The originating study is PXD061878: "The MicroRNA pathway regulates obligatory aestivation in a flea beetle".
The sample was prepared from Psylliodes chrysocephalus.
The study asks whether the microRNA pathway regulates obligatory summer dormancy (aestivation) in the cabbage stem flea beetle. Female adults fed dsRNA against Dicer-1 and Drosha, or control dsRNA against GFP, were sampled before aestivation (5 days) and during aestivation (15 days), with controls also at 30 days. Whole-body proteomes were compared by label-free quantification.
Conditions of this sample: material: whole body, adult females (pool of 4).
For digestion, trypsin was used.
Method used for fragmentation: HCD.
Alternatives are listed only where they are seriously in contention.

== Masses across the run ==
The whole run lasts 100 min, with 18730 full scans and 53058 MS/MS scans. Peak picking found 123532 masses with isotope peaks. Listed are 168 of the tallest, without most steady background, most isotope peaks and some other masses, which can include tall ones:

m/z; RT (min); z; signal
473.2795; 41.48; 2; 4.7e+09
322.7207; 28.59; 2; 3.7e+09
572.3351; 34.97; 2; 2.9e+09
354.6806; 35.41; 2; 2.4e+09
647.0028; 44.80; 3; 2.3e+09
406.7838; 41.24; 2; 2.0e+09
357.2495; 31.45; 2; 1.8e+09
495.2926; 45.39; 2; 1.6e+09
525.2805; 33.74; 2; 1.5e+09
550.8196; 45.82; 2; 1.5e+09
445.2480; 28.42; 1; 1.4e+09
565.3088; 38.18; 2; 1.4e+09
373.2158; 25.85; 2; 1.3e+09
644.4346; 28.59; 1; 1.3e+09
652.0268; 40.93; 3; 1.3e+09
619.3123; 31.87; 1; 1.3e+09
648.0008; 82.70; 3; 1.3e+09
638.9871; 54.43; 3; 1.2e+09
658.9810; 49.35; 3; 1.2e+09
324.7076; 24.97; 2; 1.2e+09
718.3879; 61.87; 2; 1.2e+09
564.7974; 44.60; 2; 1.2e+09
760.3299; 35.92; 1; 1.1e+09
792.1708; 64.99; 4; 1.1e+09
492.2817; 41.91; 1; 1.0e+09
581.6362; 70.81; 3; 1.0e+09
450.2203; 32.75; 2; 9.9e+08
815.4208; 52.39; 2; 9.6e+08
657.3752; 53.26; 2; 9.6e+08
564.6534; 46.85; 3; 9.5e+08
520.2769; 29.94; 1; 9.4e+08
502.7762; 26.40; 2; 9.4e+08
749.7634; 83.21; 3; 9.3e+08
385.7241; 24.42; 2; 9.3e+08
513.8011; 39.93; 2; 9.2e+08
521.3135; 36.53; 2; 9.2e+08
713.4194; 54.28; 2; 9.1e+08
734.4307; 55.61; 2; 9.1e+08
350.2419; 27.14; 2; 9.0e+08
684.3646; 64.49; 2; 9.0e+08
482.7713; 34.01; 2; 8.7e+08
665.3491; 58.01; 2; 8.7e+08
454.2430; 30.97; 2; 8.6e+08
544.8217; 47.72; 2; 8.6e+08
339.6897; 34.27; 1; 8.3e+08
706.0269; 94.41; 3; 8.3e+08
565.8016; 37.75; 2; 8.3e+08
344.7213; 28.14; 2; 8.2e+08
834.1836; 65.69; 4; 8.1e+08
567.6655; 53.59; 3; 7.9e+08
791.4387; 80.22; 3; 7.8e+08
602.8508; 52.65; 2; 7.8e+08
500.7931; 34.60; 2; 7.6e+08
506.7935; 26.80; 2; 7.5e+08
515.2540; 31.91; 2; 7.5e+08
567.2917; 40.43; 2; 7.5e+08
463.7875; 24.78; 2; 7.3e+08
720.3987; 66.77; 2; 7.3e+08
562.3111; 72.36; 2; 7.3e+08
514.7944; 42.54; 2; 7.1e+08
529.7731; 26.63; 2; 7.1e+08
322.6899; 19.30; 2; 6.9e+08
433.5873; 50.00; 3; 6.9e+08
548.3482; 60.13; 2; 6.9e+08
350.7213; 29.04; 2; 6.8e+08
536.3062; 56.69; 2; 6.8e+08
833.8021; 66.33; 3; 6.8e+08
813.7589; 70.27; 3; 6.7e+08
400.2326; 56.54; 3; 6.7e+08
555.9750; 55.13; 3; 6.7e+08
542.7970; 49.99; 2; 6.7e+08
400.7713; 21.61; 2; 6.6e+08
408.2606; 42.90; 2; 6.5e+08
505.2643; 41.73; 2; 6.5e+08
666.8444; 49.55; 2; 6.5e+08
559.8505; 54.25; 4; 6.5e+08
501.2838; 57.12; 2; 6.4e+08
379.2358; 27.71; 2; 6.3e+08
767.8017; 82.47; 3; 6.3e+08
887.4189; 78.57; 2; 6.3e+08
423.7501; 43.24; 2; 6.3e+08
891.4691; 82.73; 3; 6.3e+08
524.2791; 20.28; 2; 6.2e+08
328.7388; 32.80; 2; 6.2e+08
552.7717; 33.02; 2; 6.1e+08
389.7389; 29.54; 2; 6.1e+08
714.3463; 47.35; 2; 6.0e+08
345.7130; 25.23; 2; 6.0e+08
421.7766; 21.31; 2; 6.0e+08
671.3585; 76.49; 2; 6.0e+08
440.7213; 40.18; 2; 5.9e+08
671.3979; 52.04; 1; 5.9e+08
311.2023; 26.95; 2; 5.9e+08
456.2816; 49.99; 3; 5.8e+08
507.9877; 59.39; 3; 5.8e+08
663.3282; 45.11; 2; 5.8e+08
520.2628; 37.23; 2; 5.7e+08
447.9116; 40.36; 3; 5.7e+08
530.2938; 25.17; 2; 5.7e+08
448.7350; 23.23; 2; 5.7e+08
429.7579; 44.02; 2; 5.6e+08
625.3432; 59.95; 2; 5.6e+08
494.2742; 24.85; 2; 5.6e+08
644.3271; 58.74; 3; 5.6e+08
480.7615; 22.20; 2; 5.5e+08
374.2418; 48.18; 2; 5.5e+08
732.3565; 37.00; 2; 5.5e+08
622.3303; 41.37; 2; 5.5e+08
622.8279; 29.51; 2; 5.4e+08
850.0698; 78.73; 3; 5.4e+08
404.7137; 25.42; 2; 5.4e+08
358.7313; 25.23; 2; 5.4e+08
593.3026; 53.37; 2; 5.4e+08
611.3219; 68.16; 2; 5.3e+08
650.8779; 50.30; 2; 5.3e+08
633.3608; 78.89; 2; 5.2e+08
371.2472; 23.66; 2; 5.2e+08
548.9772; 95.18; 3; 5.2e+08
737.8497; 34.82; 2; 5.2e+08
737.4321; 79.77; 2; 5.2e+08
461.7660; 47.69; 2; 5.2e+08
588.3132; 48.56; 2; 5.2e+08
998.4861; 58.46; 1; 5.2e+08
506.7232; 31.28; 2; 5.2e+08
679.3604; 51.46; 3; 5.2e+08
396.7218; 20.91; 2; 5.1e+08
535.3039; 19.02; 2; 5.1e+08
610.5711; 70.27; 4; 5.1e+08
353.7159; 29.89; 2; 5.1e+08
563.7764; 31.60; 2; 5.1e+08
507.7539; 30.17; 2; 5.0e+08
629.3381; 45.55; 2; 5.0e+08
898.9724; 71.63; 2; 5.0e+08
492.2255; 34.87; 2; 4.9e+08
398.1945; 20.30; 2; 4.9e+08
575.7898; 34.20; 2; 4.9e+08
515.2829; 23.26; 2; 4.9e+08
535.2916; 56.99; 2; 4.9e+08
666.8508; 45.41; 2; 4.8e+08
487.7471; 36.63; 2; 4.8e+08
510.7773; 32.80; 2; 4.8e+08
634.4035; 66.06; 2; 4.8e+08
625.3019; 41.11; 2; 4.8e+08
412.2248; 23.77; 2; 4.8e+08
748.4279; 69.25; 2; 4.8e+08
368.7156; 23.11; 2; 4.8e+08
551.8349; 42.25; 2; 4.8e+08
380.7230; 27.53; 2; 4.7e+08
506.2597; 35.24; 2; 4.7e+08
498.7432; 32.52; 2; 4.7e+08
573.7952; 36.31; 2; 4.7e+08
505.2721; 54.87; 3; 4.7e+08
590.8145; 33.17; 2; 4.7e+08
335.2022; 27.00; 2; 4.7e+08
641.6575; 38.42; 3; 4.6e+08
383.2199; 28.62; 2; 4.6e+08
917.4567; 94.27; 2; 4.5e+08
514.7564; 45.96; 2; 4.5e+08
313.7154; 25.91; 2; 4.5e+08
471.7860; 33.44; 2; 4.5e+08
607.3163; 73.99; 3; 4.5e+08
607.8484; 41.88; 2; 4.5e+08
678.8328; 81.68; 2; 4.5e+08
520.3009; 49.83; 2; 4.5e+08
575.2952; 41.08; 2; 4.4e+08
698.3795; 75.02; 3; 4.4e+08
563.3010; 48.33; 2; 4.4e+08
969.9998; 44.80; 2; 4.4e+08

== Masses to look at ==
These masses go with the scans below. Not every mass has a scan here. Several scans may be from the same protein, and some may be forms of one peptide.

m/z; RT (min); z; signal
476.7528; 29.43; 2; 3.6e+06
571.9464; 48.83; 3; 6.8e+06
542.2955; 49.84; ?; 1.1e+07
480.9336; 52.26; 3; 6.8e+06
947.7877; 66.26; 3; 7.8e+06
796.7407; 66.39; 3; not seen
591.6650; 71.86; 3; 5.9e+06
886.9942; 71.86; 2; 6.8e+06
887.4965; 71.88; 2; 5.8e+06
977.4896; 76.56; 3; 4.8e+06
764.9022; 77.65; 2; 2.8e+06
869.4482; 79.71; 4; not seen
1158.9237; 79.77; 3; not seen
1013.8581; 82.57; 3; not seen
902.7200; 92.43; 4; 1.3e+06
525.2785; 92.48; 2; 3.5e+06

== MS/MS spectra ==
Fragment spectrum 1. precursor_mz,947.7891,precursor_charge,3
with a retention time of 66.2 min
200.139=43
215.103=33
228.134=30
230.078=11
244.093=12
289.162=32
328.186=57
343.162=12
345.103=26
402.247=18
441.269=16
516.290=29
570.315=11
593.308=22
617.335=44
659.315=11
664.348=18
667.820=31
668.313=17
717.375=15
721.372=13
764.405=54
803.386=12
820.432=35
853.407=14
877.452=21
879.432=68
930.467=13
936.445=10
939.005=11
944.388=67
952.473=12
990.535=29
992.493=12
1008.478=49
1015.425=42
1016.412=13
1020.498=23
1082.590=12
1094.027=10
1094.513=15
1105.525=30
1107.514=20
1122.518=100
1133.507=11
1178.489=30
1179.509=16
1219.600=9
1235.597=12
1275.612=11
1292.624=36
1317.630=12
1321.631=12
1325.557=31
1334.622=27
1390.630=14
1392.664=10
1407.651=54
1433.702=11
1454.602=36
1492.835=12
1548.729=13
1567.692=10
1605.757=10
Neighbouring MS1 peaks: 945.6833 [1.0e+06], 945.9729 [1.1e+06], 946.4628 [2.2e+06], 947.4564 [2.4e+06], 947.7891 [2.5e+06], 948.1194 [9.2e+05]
Peak labels: y2 +NR = 289.162; y3 +L = 402.247; y4 +N = 516.290; y5 +T = 617.335; y6 +F = 764.405; y7 +D = 879.432; y8 +E = 1008.478; y9 +N = 1122.518; y10 +L = 1235.597; y11 +G = 1292.624; y12 +D = 1407.651; b2 +NL = 228.134; b3 +D = 343.162; b5 +LH = 593.308; b6 +A = 664.348; b7 +G = 721.372; b8 +V = 820.432; b9 +G = 877.452; b10 +I = 990.535; b12 +DN = 1219.600; b13 +D = 1334.622; b13^2 = 667.820; b14 +V = 1433.702; b15 +D = 1548.729; b16 +G = 1605.757; b16^2 = 803.386; y11-NH3 = 1275.612; y12-NH3 = 1390.630; b13-NH3^2 = 659.315; a2 = 200.139; DV internal = 215.103; DN internal = 230.078; NE internal = 244.093; DND internal = 345.103
Call: NLDLHAGVGIDNDVDGLNEDFTNLNR with an M+1 precursor, 0.99

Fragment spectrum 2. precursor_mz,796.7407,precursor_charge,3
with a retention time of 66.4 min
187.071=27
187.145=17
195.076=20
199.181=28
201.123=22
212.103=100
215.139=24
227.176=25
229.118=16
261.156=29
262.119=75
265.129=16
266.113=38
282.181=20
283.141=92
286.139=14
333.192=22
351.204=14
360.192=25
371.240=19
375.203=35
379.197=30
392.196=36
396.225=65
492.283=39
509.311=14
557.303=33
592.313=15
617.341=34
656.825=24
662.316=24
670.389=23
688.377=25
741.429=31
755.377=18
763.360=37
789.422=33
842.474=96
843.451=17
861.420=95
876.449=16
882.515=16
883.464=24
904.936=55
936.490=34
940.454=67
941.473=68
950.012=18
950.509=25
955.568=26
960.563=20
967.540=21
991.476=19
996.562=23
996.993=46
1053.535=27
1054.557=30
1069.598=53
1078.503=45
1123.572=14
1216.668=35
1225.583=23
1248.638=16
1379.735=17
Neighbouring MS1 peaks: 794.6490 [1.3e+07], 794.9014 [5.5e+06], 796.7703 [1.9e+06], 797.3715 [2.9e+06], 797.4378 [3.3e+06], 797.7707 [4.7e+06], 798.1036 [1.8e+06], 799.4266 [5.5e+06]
Peak labels: y3 +GGK = 261.156; y4 +M = 392.196; y6 +SI = 592.313; y7 +Y = 755.377; y9 +SV = 941.473; y10 +I = 1054.557; y12 +GH = 1248.638; y16^2 = 861.420; y17^2 +S = 904.936; y18^2 +A = 940.454; y19^2 +I = 996.993; y20^2 +L = 1053.535; b2 +NP = 212.103; b3 +A = 283.141; b4 +L = 396.225; b5 +I = 509.311; b2-NH3 = 195.076; b3-H2O = 265.129; b3-NH3 = 266.113; b4-NH3 = 379.197; b5-NH3 = 492.283; LI-CO internal = 199.181; IS internal = 201.123; LI internal = 227.176; NF internal = 262.119; PAL internal = 282.181
Call: NPALIASPNFDGHISVYSIMGGK, 0.99
Further peaks fit a co-eluting peptide: LTYFNITALGEPVR/2 at m/z 797.44, with b2 = 215.139; y3 = 371.240; y5 = 557.303; y6 = 670.389; y7 = 741.429; y8 = 842.474; y10 = 1069.598; y11 = 1216.668; y12 = 1379.735

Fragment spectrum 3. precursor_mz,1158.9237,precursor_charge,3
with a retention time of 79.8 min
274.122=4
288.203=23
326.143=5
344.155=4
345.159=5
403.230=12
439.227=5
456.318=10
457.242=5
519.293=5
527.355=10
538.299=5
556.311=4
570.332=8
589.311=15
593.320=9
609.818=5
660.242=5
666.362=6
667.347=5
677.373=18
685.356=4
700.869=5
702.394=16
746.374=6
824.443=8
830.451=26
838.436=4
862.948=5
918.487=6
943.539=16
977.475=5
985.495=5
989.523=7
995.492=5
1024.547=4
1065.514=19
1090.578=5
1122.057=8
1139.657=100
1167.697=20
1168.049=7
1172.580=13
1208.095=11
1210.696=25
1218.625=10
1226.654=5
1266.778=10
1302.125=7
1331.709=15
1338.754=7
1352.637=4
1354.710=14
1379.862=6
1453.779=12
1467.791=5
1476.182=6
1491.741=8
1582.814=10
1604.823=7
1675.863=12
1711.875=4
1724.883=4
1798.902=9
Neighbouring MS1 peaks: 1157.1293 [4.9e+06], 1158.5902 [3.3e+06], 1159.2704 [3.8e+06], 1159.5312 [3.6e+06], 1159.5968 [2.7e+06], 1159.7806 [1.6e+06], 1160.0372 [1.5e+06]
Peak labels: y2 +LR = 288.203; y3 +D = 403.230; y4 +W = 589.311; y5 +L = 702.394; y6 +Q = 830.451; y7 +I = 943.539; y9 +PV = 1139.657; y9^2 = 570.332; y10 +A = 1210.696; y11 +Q = 1338.754; y12 +D = 1453.779; y13 +E = 1582.814; y14 +E = 1711.875; y15 +S = 1798.902; b5 = 593.320; b8 +PEV = 918.487; b9 +A = 989.523; b10 +T = 1090.578; b11 +Q = 1218.625; b11^2 = 609.818; b12 +L = 1331.709; b12^2 = 666.362; b13 +C[+57.0215] = 1491.741; b13^2 = 746.374; b14 +L = 1604.823; b15 +A = 1675.863; b15^2 = 838.436; b21^2 = 1168.049; LC[+57.0215] internal = 274.122; C[+57.0215]LA internal = 345.159
Call: VVAWHPEVATQLC[+57.0215]LASEEDQAPVIQLWDLR with an M+1 precursor, 0.99

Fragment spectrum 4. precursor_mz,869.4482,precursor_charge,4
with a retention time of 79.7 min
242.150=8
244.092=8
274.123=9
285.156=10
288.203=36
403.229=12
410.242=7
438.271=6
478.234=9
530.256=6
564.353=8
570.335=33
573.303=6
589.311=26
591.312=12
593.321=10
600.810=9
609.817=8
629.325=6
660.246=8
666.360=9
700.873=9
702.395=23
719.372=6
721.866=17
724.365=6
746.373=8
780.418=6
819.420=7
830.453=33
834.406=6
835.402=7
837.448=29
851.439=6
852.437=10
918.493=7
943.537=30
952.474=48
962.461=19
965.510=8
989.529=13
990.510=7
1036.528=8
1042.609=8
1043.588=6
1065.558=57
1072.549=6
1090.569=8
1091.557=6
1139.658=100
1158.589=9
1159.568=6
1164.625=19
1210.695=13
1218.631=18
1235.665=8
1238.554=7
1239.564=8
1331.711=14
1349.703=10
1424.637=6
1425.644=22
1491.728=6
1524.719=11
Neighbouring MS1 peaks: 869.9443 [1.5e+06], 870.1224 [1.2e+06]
Peak labels: y2 +LR = 288.203; y3 +D = 403.229; y4 +W = 589.311; y5 +L = 702.395; y6 +Q = 830.453; y7 +I = 943.537; y8 +V = 1042.609; y9 +P = 1139.658; y9^2 = 570.335; y10 +A = 1210.695; b5 = 593.321; b7 +PE = 819.420; b8 +V = 918.493; b9 +A = 989.529; b10 +T = 1090.569; b11 +Q = 1218.631; b11^2 = 609.817; b12 +L = 1331.711; b12^2 = 666.360; b13 +C[+57.0215] = 1491.728; b13^2 = 746.373; b10-H2O = 1072.549; b11-H2O^2 = 600.810; precursor^3 = 1158.589; QL internal = 242.150; DQ internal = 244.092; LC[+57.0215] internal = 274.123; PVIQ internal = 438.271
Call: VVAWHPEVATQLC[+57.0215]LASEEDQAPVIQLWDLR with an M+1 precursor, 0.98

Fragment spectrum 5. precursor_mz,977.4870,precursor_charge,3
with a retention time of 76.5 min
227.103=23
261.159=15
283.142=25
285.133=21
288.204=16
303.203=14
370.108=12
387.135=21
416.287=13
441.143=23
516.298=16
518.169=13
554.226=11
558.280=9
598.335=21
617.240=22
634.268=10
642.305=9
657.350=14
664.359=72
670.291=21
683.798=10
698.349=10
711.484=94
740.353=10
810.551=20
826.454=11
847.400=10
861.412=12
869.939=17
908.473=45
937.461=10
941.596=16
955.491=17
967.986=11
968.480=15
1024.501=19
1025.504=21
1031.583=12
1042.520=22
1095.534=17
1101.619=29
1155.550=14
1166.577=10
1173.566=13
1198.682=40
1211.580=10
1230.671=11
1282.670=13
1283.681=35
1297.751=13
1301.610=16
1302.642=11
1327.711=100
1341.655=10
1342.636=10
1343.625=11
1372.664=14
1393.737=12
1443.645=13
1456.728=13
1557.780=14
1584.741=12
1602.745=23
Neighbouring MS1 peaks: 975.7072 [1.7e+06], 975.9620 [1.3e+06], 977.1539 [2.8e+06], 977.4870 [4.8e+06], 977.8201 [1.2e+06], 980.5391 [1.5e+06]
Peak labels: y3 +GVK = 303.203; y4 +L = 416.287; y7 +PVV = 711.484; y8 +V = 810.551; y9 +M = 941.596; y10 +C[+57.0215] = 1101.619; y11 +E = 1230.671; y12 +P = 1327.711; y12^2 = 664.359; y13 +E = 1456.728; y14 +T = 1557.780; y21^2 = 1166.577; b2 +FH = 285.133; b5 +SIL = 598.335; b7 +ID = 826.454; b8 +E = 955.491; b9 +S = 1042.520; b10 +M = 1173.566; b11 +Q = 1301.610; b12 +A = 1372.664; b14 +TE = 1602.745; b24^2 = 1342.636; y16-H2O^2 = 869.939; b8-H2O = 937.461; b9-H2O = 1024.501; b10-H2O = 1155.550; b11-H2O^2 = 642.305; b14-H2O = 1584.741; EP internal = 227.103; PEC[+57.0215] internal = 387.135; PEC[+57.0215]MV internal = 617.240; b9-H2O isotope = 1025.504
Call: FHSILIDESMQATEPEC[+57.0215]MVPVVLGVK with an M+1 precursor, 0.99

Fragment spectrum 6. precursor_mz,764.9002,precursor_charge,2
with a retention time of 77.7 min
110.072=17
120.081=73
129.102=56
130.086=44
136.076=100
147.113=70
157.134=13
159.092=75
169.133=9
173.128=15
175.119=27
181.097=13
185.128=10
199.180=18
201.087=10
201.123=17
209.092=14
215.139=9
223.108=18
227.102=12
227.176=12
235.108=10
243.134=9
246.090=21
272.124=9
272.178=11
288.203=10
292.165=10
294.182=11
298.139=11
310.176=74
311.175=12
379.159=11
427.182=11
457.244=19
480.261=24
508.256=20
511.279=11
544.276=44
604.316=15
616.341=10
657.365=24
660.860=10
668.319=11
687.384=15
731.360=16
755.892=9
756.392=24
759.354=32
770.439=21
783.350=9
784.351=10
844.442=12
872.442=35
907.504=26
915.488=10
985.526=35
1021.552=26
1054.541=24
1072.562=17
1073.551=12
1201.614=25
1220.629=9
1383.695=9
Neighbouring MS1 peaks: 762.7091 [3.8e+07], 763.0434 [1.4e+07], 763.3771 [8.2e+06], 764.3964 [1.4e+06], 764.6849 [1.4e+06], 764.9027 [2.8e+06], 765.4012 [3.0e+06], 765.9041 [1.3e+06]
Peak labels: y1 +K = 147.113; y2 +Y = 310.176; y3 +F = 457.244; y4 +S = 544.276; y5 +L = 657.365; y6 +L = 770.439; y7 +H = 907.504; y8 +N = 1021.552; y8^2 = 511.279; y9^2 +W = 604.316; y10^2 +L = 660.860; b2 +[-17.0265]-QP = 209.092; b4 +LW = 508.256; b6 +NH = 759.354; b7 +L = 872.442; b8 +L = 985.526; b9 +S = 1072.562; y1-H2O = 129.102; y1-NH3 = 130.086; y2-H2O = 292.165; b9-H2O = 1054.541; b10-H2O = 1201.614; a2 = 181.097; a3 = 294.182; a4 = 480.261; a6 = 731.360; a7 = 844.442; precursor-H2O^2 = 755.892; precursor-NH3^2 = 756.392; LS-CO internal = 173.128; LL-CO internal = 199.180; LS internal = 201.123; LL internal = 227.176; SF internal = 235.108; imm H = 110.072; imm F = 120.081; imm Y = 136.076; imm W = 159.092
Call: [-17.0265]-QPLWNHLLSFYK, 0.99

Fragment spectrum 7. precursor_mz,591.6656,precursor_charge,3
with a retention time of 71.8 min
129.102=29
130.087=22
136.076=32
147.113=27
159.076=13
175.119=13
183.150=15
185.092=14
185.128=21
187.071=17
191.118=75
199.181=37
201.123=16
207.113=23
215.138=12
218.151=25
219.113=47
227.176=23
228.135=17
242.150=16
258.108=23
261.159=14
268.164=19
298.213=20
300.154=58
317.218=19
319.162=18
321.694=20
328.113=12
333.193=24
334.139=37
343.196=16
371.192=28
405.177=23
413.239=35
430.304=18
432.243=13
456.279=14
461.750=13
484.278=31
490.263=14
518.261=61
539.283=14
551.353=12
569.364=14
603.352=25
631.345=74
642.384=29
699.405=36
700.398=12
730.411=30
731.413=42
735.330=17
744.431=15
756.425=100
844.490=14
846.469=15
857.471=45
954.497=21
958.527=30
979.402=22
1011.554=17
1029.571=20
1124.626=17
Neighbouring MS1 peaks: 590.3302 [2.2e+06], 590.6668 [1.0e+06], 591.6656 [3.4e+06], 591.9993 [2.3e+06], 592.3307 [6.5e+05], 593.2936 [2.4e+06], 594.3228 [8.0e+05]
Peak labels: y1 +K = 147.113; y2 +A = 218.151; y3 +V = 317.218; y4 +L = 430.304; y6 +PD = 642.384; y6^2 = 321.694; y7 +G = 699.405; y8 +G = 756.425; y9 +T = 857.471; y10 +T = 958.527; b2 +FA = 219.113; b3 +D = 334.139; b4 +A = 405.177; b5 +L = 518.261; b6 +I = 631.345; b7 +I = 744.431; y1-H2O = 129.102; y1-NH3 = 130.087; y2-NH3 = 201.123; y11-H2O = 1011.554; y12-H2O = 1124.626; a2 = 191.118; a5 = 490.263; a6 = 603.352; TG internal = 159.076; AL internal = 185.128; AD internal = 187.071; LI-CO internal = 199.181; LI internal = 227.176; ADA internal = 258.108; ALI internal = 298.213; DAL internal = 300.154; ADAL internal = 371.192; DALI internal = 413.239
Call: FADALIIATTGGPDLVAK, 0.99

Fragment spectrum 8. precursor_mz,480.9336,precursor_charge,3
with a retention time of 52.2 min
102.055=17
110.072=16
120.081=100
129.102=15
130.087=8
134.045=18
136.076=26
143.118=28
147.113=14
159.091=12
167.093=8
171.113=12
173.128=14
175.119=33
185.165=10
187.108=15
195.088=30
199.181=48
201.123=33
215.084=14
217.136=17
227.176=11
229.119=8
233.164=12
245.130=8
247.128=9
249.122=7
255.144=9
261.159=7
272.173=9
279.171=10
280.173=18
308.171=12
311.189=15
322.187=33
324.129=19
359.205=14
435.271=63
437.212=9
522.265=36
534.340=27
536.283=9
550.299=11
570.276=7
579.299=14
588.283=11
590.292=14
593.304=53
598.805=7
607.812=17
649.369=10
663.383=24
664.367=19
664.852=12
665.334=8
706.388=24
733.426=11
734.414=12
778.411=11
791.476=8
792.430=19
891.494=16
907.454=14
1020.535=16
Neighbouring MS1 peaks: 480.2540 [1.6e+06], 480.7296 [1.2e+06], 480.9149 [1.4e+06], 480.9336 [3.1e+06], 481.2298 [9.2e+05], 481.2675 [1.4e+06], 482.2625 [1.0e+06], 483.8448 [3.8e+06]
Peak labels: y1 +R = 175.119; y2 +F = 322.187; y3 +L = 435.271; y4 +V = 534.340; y5 +E = 663.383; y6 +E = 792.430; y7 +V = 891.494; y8 +E = 1020.535; y9^2 +H = 579.299; y10^2 +G = 607.812; b2 +LL = 227.176; b5 +GHE = 550.299; b6 +V = 649.369; b7 +E = 778.411; b8 +E = 907.454; y10-H2O^2 = 598.805; a2 = 199.181; LG-CO internal = 143.118; GH-CO internal = 167.093; LG internal = 171.113; GH internal = 195.088; EV-CO internal = 201.123; EV internal = 229.119; LF-CO internal = 233.164; LF internal = 261.159; LGH internal = 308.171; GHE internal = 324.129; LGHE internal = 437.212; imm E = 102.055; imm H = 110.072; imm F = 120.081
Call: LLGHEVEEVLFR, 0.99

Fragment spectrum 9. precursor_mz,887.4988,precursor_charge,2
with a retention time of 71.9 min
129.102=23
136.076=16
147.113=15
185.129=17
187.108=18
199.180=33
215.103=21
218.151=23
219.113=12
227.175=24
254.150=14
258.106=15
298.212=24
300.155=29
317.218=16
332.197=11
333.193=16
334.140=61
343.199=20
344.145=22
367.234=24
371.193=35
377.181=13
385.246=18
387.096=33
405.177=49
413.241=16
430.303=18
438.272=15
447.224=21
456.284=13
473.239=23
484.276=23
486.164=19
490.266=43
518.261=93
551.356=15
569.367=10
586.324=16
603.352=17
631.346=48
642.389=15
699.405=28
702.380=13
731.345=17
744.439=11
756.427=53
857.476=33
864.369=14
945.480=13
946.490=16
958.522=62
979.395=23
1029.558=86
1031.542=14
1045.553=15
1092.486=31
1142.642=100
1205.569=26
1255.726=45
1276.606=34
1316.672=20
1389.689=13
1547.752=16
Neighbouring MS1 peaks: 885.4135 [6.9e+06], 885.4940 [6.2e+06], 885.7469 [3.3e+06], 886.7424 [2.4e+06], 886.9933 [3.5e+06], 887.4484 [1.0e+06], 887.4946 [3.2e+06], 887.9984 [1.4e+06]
Peak labels: y1 +K = 147.113; y2 +A = 218.151; y3 +V = 317.218; y4 +L = 430.303; y6 +PD = 642.389; y7 +G = 699.405; y8 +G = 756.427; y9 +T = 857.476; y10 +T = 958.522; y11 +A = 1029.558; y12 +I = 1142.642; y13 +I = 1255.726; b2 +FA = 219.113; b3 +D = 334.140; b4 +A = 405.177; b5 +L = 518.261; b6 +I = 631.346; y1-H2O = 129.102; a4 = 377.181; a5 = 490.266; a6 = 603.352; AL internal = 185.129; LI-CO internal = 199.180; LI internal = 227.175; ALI internal = 298.212; DAL internal = 300.155; ADAL internal = 371.193; DALI internal = 413.241
Call: FADALIIATTGGPDLVAK with an M+1 precursor, 0.99

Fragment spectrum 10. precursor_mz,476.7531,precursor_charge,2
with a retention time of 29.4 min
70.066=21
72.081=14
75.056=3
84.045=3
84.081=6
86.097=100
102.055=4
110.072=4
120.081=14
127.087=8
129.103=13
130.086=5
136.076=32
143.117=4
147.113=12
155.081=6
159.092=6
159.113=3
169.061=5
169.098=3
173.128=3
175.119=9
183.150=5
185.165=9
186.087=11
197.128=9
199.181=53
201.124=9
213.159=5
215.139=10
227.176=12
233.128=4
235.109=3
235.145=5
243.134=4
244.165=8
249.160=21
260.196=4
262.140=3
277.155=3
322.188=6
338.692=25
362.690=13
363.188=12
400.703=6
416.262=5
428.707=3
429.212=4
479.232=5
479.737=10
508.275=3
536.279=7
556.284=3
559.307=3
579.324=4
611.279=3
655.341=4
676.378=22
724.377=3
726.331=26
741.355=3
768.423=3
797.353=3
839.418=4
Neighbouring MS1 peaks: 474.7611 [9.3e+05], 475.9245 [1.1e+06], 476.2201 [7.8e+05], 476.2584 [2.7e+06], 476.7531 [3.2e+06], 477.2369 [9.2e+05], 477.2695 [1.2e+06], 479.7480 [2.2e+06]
Peak labels: y1 +K = 147.113; y2 +D = 262.140; y3 +T = 363.188; y6 +SFE = 726.331; y7 +I = 839.418; b2 +LI = 227.176; y1-H2O = 129.103; y1-NH3 = 130.086; a2 = 199.181; imm E-H2O = 84.045; imm K-NH3 = 84.081; imm L/I = 86.097; imm E = 102.055; imm F = 120.081
Call: LISFETDK, 0.98

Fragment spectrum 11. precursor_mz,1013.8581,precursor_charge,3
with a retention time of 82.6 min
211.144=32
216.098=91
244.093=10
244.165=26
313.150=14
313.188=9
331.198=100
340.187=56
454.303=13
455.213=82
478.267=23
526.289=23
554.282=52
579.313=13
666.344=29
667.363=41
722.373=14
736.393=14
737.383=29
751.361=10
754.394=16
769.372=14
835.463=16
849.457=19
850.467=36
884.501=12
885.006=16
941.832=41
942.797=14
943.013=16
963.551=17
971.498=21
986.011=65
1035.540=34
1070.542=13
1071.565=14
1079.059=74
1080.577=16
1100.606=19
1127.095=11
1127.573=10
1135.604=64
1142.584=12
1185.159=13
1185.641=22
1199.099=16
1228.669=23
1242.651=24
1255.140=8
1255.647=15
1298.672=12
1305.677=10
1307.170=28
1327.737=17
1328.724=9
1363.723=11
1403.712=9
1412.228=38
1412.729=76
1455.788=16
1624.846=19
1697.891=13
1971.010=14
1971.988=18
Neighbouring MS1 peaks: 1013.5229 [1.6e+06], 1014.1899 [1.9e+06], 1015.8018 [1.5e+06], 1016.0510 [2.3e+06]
Peak labels: y3 +PSK = 331.198; y4 +F = 478.267; y5 +T = 579.313; y6 +S = 666.344; y7 +A = 737.383; y8 +L = 850.467; y9 +I = 963.551; y10 +H = 1100.606; y11 +Q = 1228.669; y12 +V = 1327.737; y13 +Q = 1455.788; y15 +NQ = 1697.891; y15^2 = 849.457; y17 +SW = 1971.010; y17^2 = 986.011; y18^2 +V = 1035.540; y19^2 +S = 1079.059; y20^2 +L = 1135.604; y22^2 +DV = 1242.651; y23^2 +E = 1307.170; y24^2 +L = 1363.723; y25^2 +P = 1412.228; y25^3 = 941.832; b2 +SQ = 216.098; b3 +P = 313.150; b7 = 769.372; y3-H2O = 313.188; y19-NH3^2 = 1070.542; y20-NH3^2 = 1127.095; y25-NH3^2 = 1403.712; b7-H2O = 751.361; b20-H2O^2 = 1142.584; PL internal = 211.144; PLE internal = 340.187; PLED internal = 455.213; PLEDV internal = 554.282; PLEDVL internal = 667.363; y25^2 isotope = 1412.729
Call: SQPLEDVLSVSWNQQVQHILASTFPSK with an M+1 precursor, 0.99

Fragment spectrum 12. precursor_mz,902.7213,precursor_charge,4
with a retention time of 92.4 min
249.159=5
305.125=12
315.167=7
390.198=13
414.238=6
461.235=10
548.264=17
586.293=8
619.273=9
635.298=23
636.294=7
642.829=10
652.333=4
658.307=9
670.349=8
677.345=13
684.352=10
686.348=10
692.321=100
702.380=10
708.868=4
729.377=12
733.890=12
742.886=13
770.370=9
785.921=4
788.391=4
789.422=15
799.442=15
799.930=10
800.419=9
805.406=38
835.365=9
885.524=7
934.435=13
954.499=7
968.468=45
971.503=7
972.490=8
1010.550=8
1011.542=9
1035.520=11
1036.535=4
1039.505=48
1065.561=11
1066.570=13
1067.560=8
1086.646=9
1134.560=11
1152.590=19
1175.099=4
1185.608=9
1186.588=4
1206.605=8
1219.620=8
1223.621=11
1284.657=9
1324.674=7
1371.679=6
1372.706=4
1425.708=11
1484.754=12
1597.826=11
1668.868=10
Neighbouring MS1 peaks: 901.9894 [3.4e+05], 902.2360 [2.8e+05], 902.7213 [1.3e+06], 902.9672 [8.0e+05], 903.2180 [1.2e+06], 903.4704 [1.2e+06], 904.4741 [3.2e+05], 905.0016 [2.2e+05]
Peak labels: y3 +NEK = 390.198; y4 +A = 461.235; y5 +S = 548.264; y6 +S = 635.298; y7 +G = 692.321; y8 +L = 805.406; y9 +Y = 968.468; y10 +A = 1039.505; y11 +I = 1152.590; y12 +A = 1223.621; y13 +T = 1324.674; y14 +T = 1425.708; y31^2 = 1597.826; y31^3 = 1065.561; b5 = 414.238; b13 = 1284.657; b13^2 = 642.829; b14 +S = 1371.679; b14^2 = 686.348; b15 +L = 1484.754; b15^2 = 742.886; b16^2 +L = 799.442; b17 +A = 1668.868; b21^2 = 1035.520; y8-NH3 = 788.391; y11-H2O = 1134.560; y12-NH3 = 1206.605; b14-H2O^2 = 677.345; b15-H2O^2 = 733.890; b25-H2O^2 = 1219.620; SGGL internal = 315.167
Call: VSGGLADLLSHYASLLASQGELTTAIAYLGSSANEK, 0.99

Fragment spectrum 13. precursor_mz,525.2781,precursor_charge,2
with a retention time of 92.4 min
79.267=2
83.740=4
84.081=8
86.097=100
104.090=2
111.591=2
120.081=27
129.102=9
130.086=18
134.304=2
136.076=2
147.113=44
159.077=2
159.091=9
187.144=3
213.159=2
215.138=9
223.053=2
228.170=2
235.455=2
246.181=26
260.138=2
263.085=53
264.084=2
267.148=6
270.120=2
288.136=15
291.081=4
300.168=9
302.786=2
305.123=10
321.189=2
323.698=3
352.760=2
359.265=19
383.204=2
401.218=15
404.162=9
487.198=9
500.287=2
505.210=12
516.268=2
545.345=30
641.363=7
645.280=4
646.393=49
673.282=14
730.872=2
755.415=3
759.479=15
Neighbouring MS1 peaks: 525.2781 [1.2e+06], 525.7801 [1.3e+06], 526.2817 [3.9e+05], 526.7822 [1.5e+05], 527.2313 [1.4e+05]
Peak labels: y1 +K = 147.113; y2 +V = 246.181; y3 +L = 359.265; y4 +W = 545.345; y5 +T = 646.393; y5^2 = 323.698; y6 +L = 759.479; b2 +C[+39.9949]F = 291.081; b3 +L = 404.162; b4 +T = 505.210; y1-H2O = 129.102; y1-NH3 = 130.086; y2-H2O = 228.170; b4-H2O = 487.198; b5-H2O = 673.282; a2 = 263.085; precursor-H2O^2 = 516.268; LT-CO internal = 187.144; LV internal = 213.159; LT internal = 215.138; TW-CO internal = 260.138; TW internal = 288.136; WL internal = 300.168; LTW internal = 401.218; TWLV internal = 500.287; imm K-NH3 = 84.081; imm L/I = 86.097; imm F = 120.081; imm W = 159.091
Call: C[+39.9949]FLTWLVK, 0.75; else something unlisted, 0.25

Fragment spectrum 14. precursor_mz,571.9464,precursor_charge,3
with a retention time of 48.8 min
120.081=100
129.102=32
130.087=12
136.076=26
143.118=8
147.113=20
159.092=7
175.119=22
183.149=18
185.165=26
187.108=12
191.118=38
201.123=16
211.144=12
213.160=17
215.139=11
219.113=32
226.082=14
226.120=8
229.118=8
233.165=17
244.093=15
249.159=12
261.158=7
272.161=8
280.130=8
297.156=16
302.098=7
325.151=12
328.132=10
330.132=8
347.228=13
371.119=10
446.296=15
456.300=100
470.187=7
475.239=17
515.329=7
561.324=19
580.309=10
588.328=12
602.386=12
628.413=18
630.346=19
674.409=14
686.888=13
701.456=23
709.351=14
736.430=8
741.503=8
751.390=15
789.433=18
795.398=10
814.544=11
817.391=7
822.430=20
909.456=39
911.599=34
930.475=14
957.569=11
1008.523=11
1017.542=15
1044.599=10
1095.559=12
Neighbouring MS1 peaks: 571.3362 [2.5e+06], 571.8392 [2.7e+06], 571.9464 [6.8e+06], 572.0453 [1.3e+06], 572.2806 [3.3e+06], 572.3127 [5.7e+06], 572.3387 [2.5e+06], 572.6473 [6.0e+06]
Peak labels: y1 +R = 175.119; y3 +YH = 475.239; y4 +I = 588.328; y5 +Y = 751.390; y6 +A = 822.430; y7 +S = 909.456; y8 +V = 1008.523; y9 +S = 1095.559; b2 +FA = 219.113; a2 = 191.118; DDA internal = 302.098; VDD internal = 330.132; imm F = 120.081; imm Y = 136.076
Call: FAVDDASVSAYIYHR, 0.99
Further peaks fit a co-eluting peptide: ENVLNKDLDLDVSIK/3 at m/z 572.31, with y1 = 147.113; b2 = 244.093; y3 = 347.228; y4 = 446.296; y5 = 561.324; y6 = 674.409; y7 = 789.433; y9 = 1017.542

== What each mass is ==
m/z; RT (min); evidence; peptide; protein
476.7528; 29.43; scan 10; LISFETDK; Sec16 Sec23-binding domain-containing protein (A0A9P0CHI1)
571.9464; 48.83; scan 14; FAVDDASVSAYIYHR; DNA helicase (A0A9P0D4X0)
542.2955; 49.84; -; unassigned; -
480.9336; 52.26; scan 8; LLGHEVEEVLFR; DNA helicase (A0A9P0D4X0)
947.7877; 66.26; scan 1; NLDLHAGVGIDNDVDGLNEDFTNLNR with an M+1 precursor; Sec16 Sec23-binding domain-containing protein (A0A9P0CHI1)
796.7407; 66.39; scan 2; NPALIASPNFDGHISVYSIMGGK; Sec16 Sec23-binding domain-containing protein (A0A9P0CHI1)
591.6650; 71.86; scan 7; FADALIIATTGGPDLVAK; Sec16 Sec23-binding domain-containing protein (A0A9P0CHI1)
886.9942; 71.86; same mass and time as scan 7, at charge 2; FADALIIATTGGPDLVAK; Sec16 Sec23-binding domain-containing protein (A0A9P0CHI1)
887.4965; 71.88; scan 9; FADALIIATTGGPDLVAK with an M+1 precursor; Sec16 Sec23-binding domain-containing protein (A0A9P0CHI1)
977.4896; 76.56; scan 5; FHSILIDESMQATEPEC[+57.0215]MVPVVLGVK with an M+1 precursor; DNA helicase (A0A9P0D4X0)
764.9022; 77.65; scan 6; [-17.0265]-QPLWNHLLSFYK; DNA helicase (A0A9P0D4X0)
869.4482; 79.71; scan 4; VVAWHPEVATQLC[+57.0215]LASEEDQAPVIQLWDLR with an M+1 precursor; Sec16 Sec23-binding domain-containing protein (A0A9P0CHI1)
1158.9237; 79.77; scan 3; VVAWHPEVATQLC[+57.0215]LASEEDQAPVIQLWDLR with an M+1 precursor; Sec16 Sec23-binding domain-containing protein (A0A9P0CHI1)
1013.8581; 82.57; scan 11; SQPLEDVLSVSWNQQVQHILASTFPSK with an M+1 precursor; Sec16 Sec23-binding domain-containing protein (A0A9P0CHI1)
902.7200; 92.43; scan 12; VSGGLADLLSHYASLLASQGELTTAIAYLGSSANEK; Sec16 Sec23-binding domain-containing protein (A0A9P0CHI1)
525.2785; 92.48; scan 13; C[+39.9949]FLTWLVK (uncertain); DNA helicase (A0A9P0D4X0), if the peptide is right

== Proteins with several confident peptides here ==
- Scans 1, 2, 3, 4, 7, 9, 10, 11 and 12: 7 peptides of Sec16 Sec23-binding domain-containing protein (PSYICH_LOCUS2133, A0A9P0CHI1). These scans cover residues 160-186, 212-241, 313-335, 393-400, 499-524, 583-600 and 729-764 of its 1172 residues.
- Scans 5, 6, 8 and 14: 4 peptides of DNA helicase (PSYICH_LOCUS12011, A0A9P0D4X0). These scans cover residues 407-433, 607-632 and 859-870 of its 1100 residues. Scan 13 may belong here too.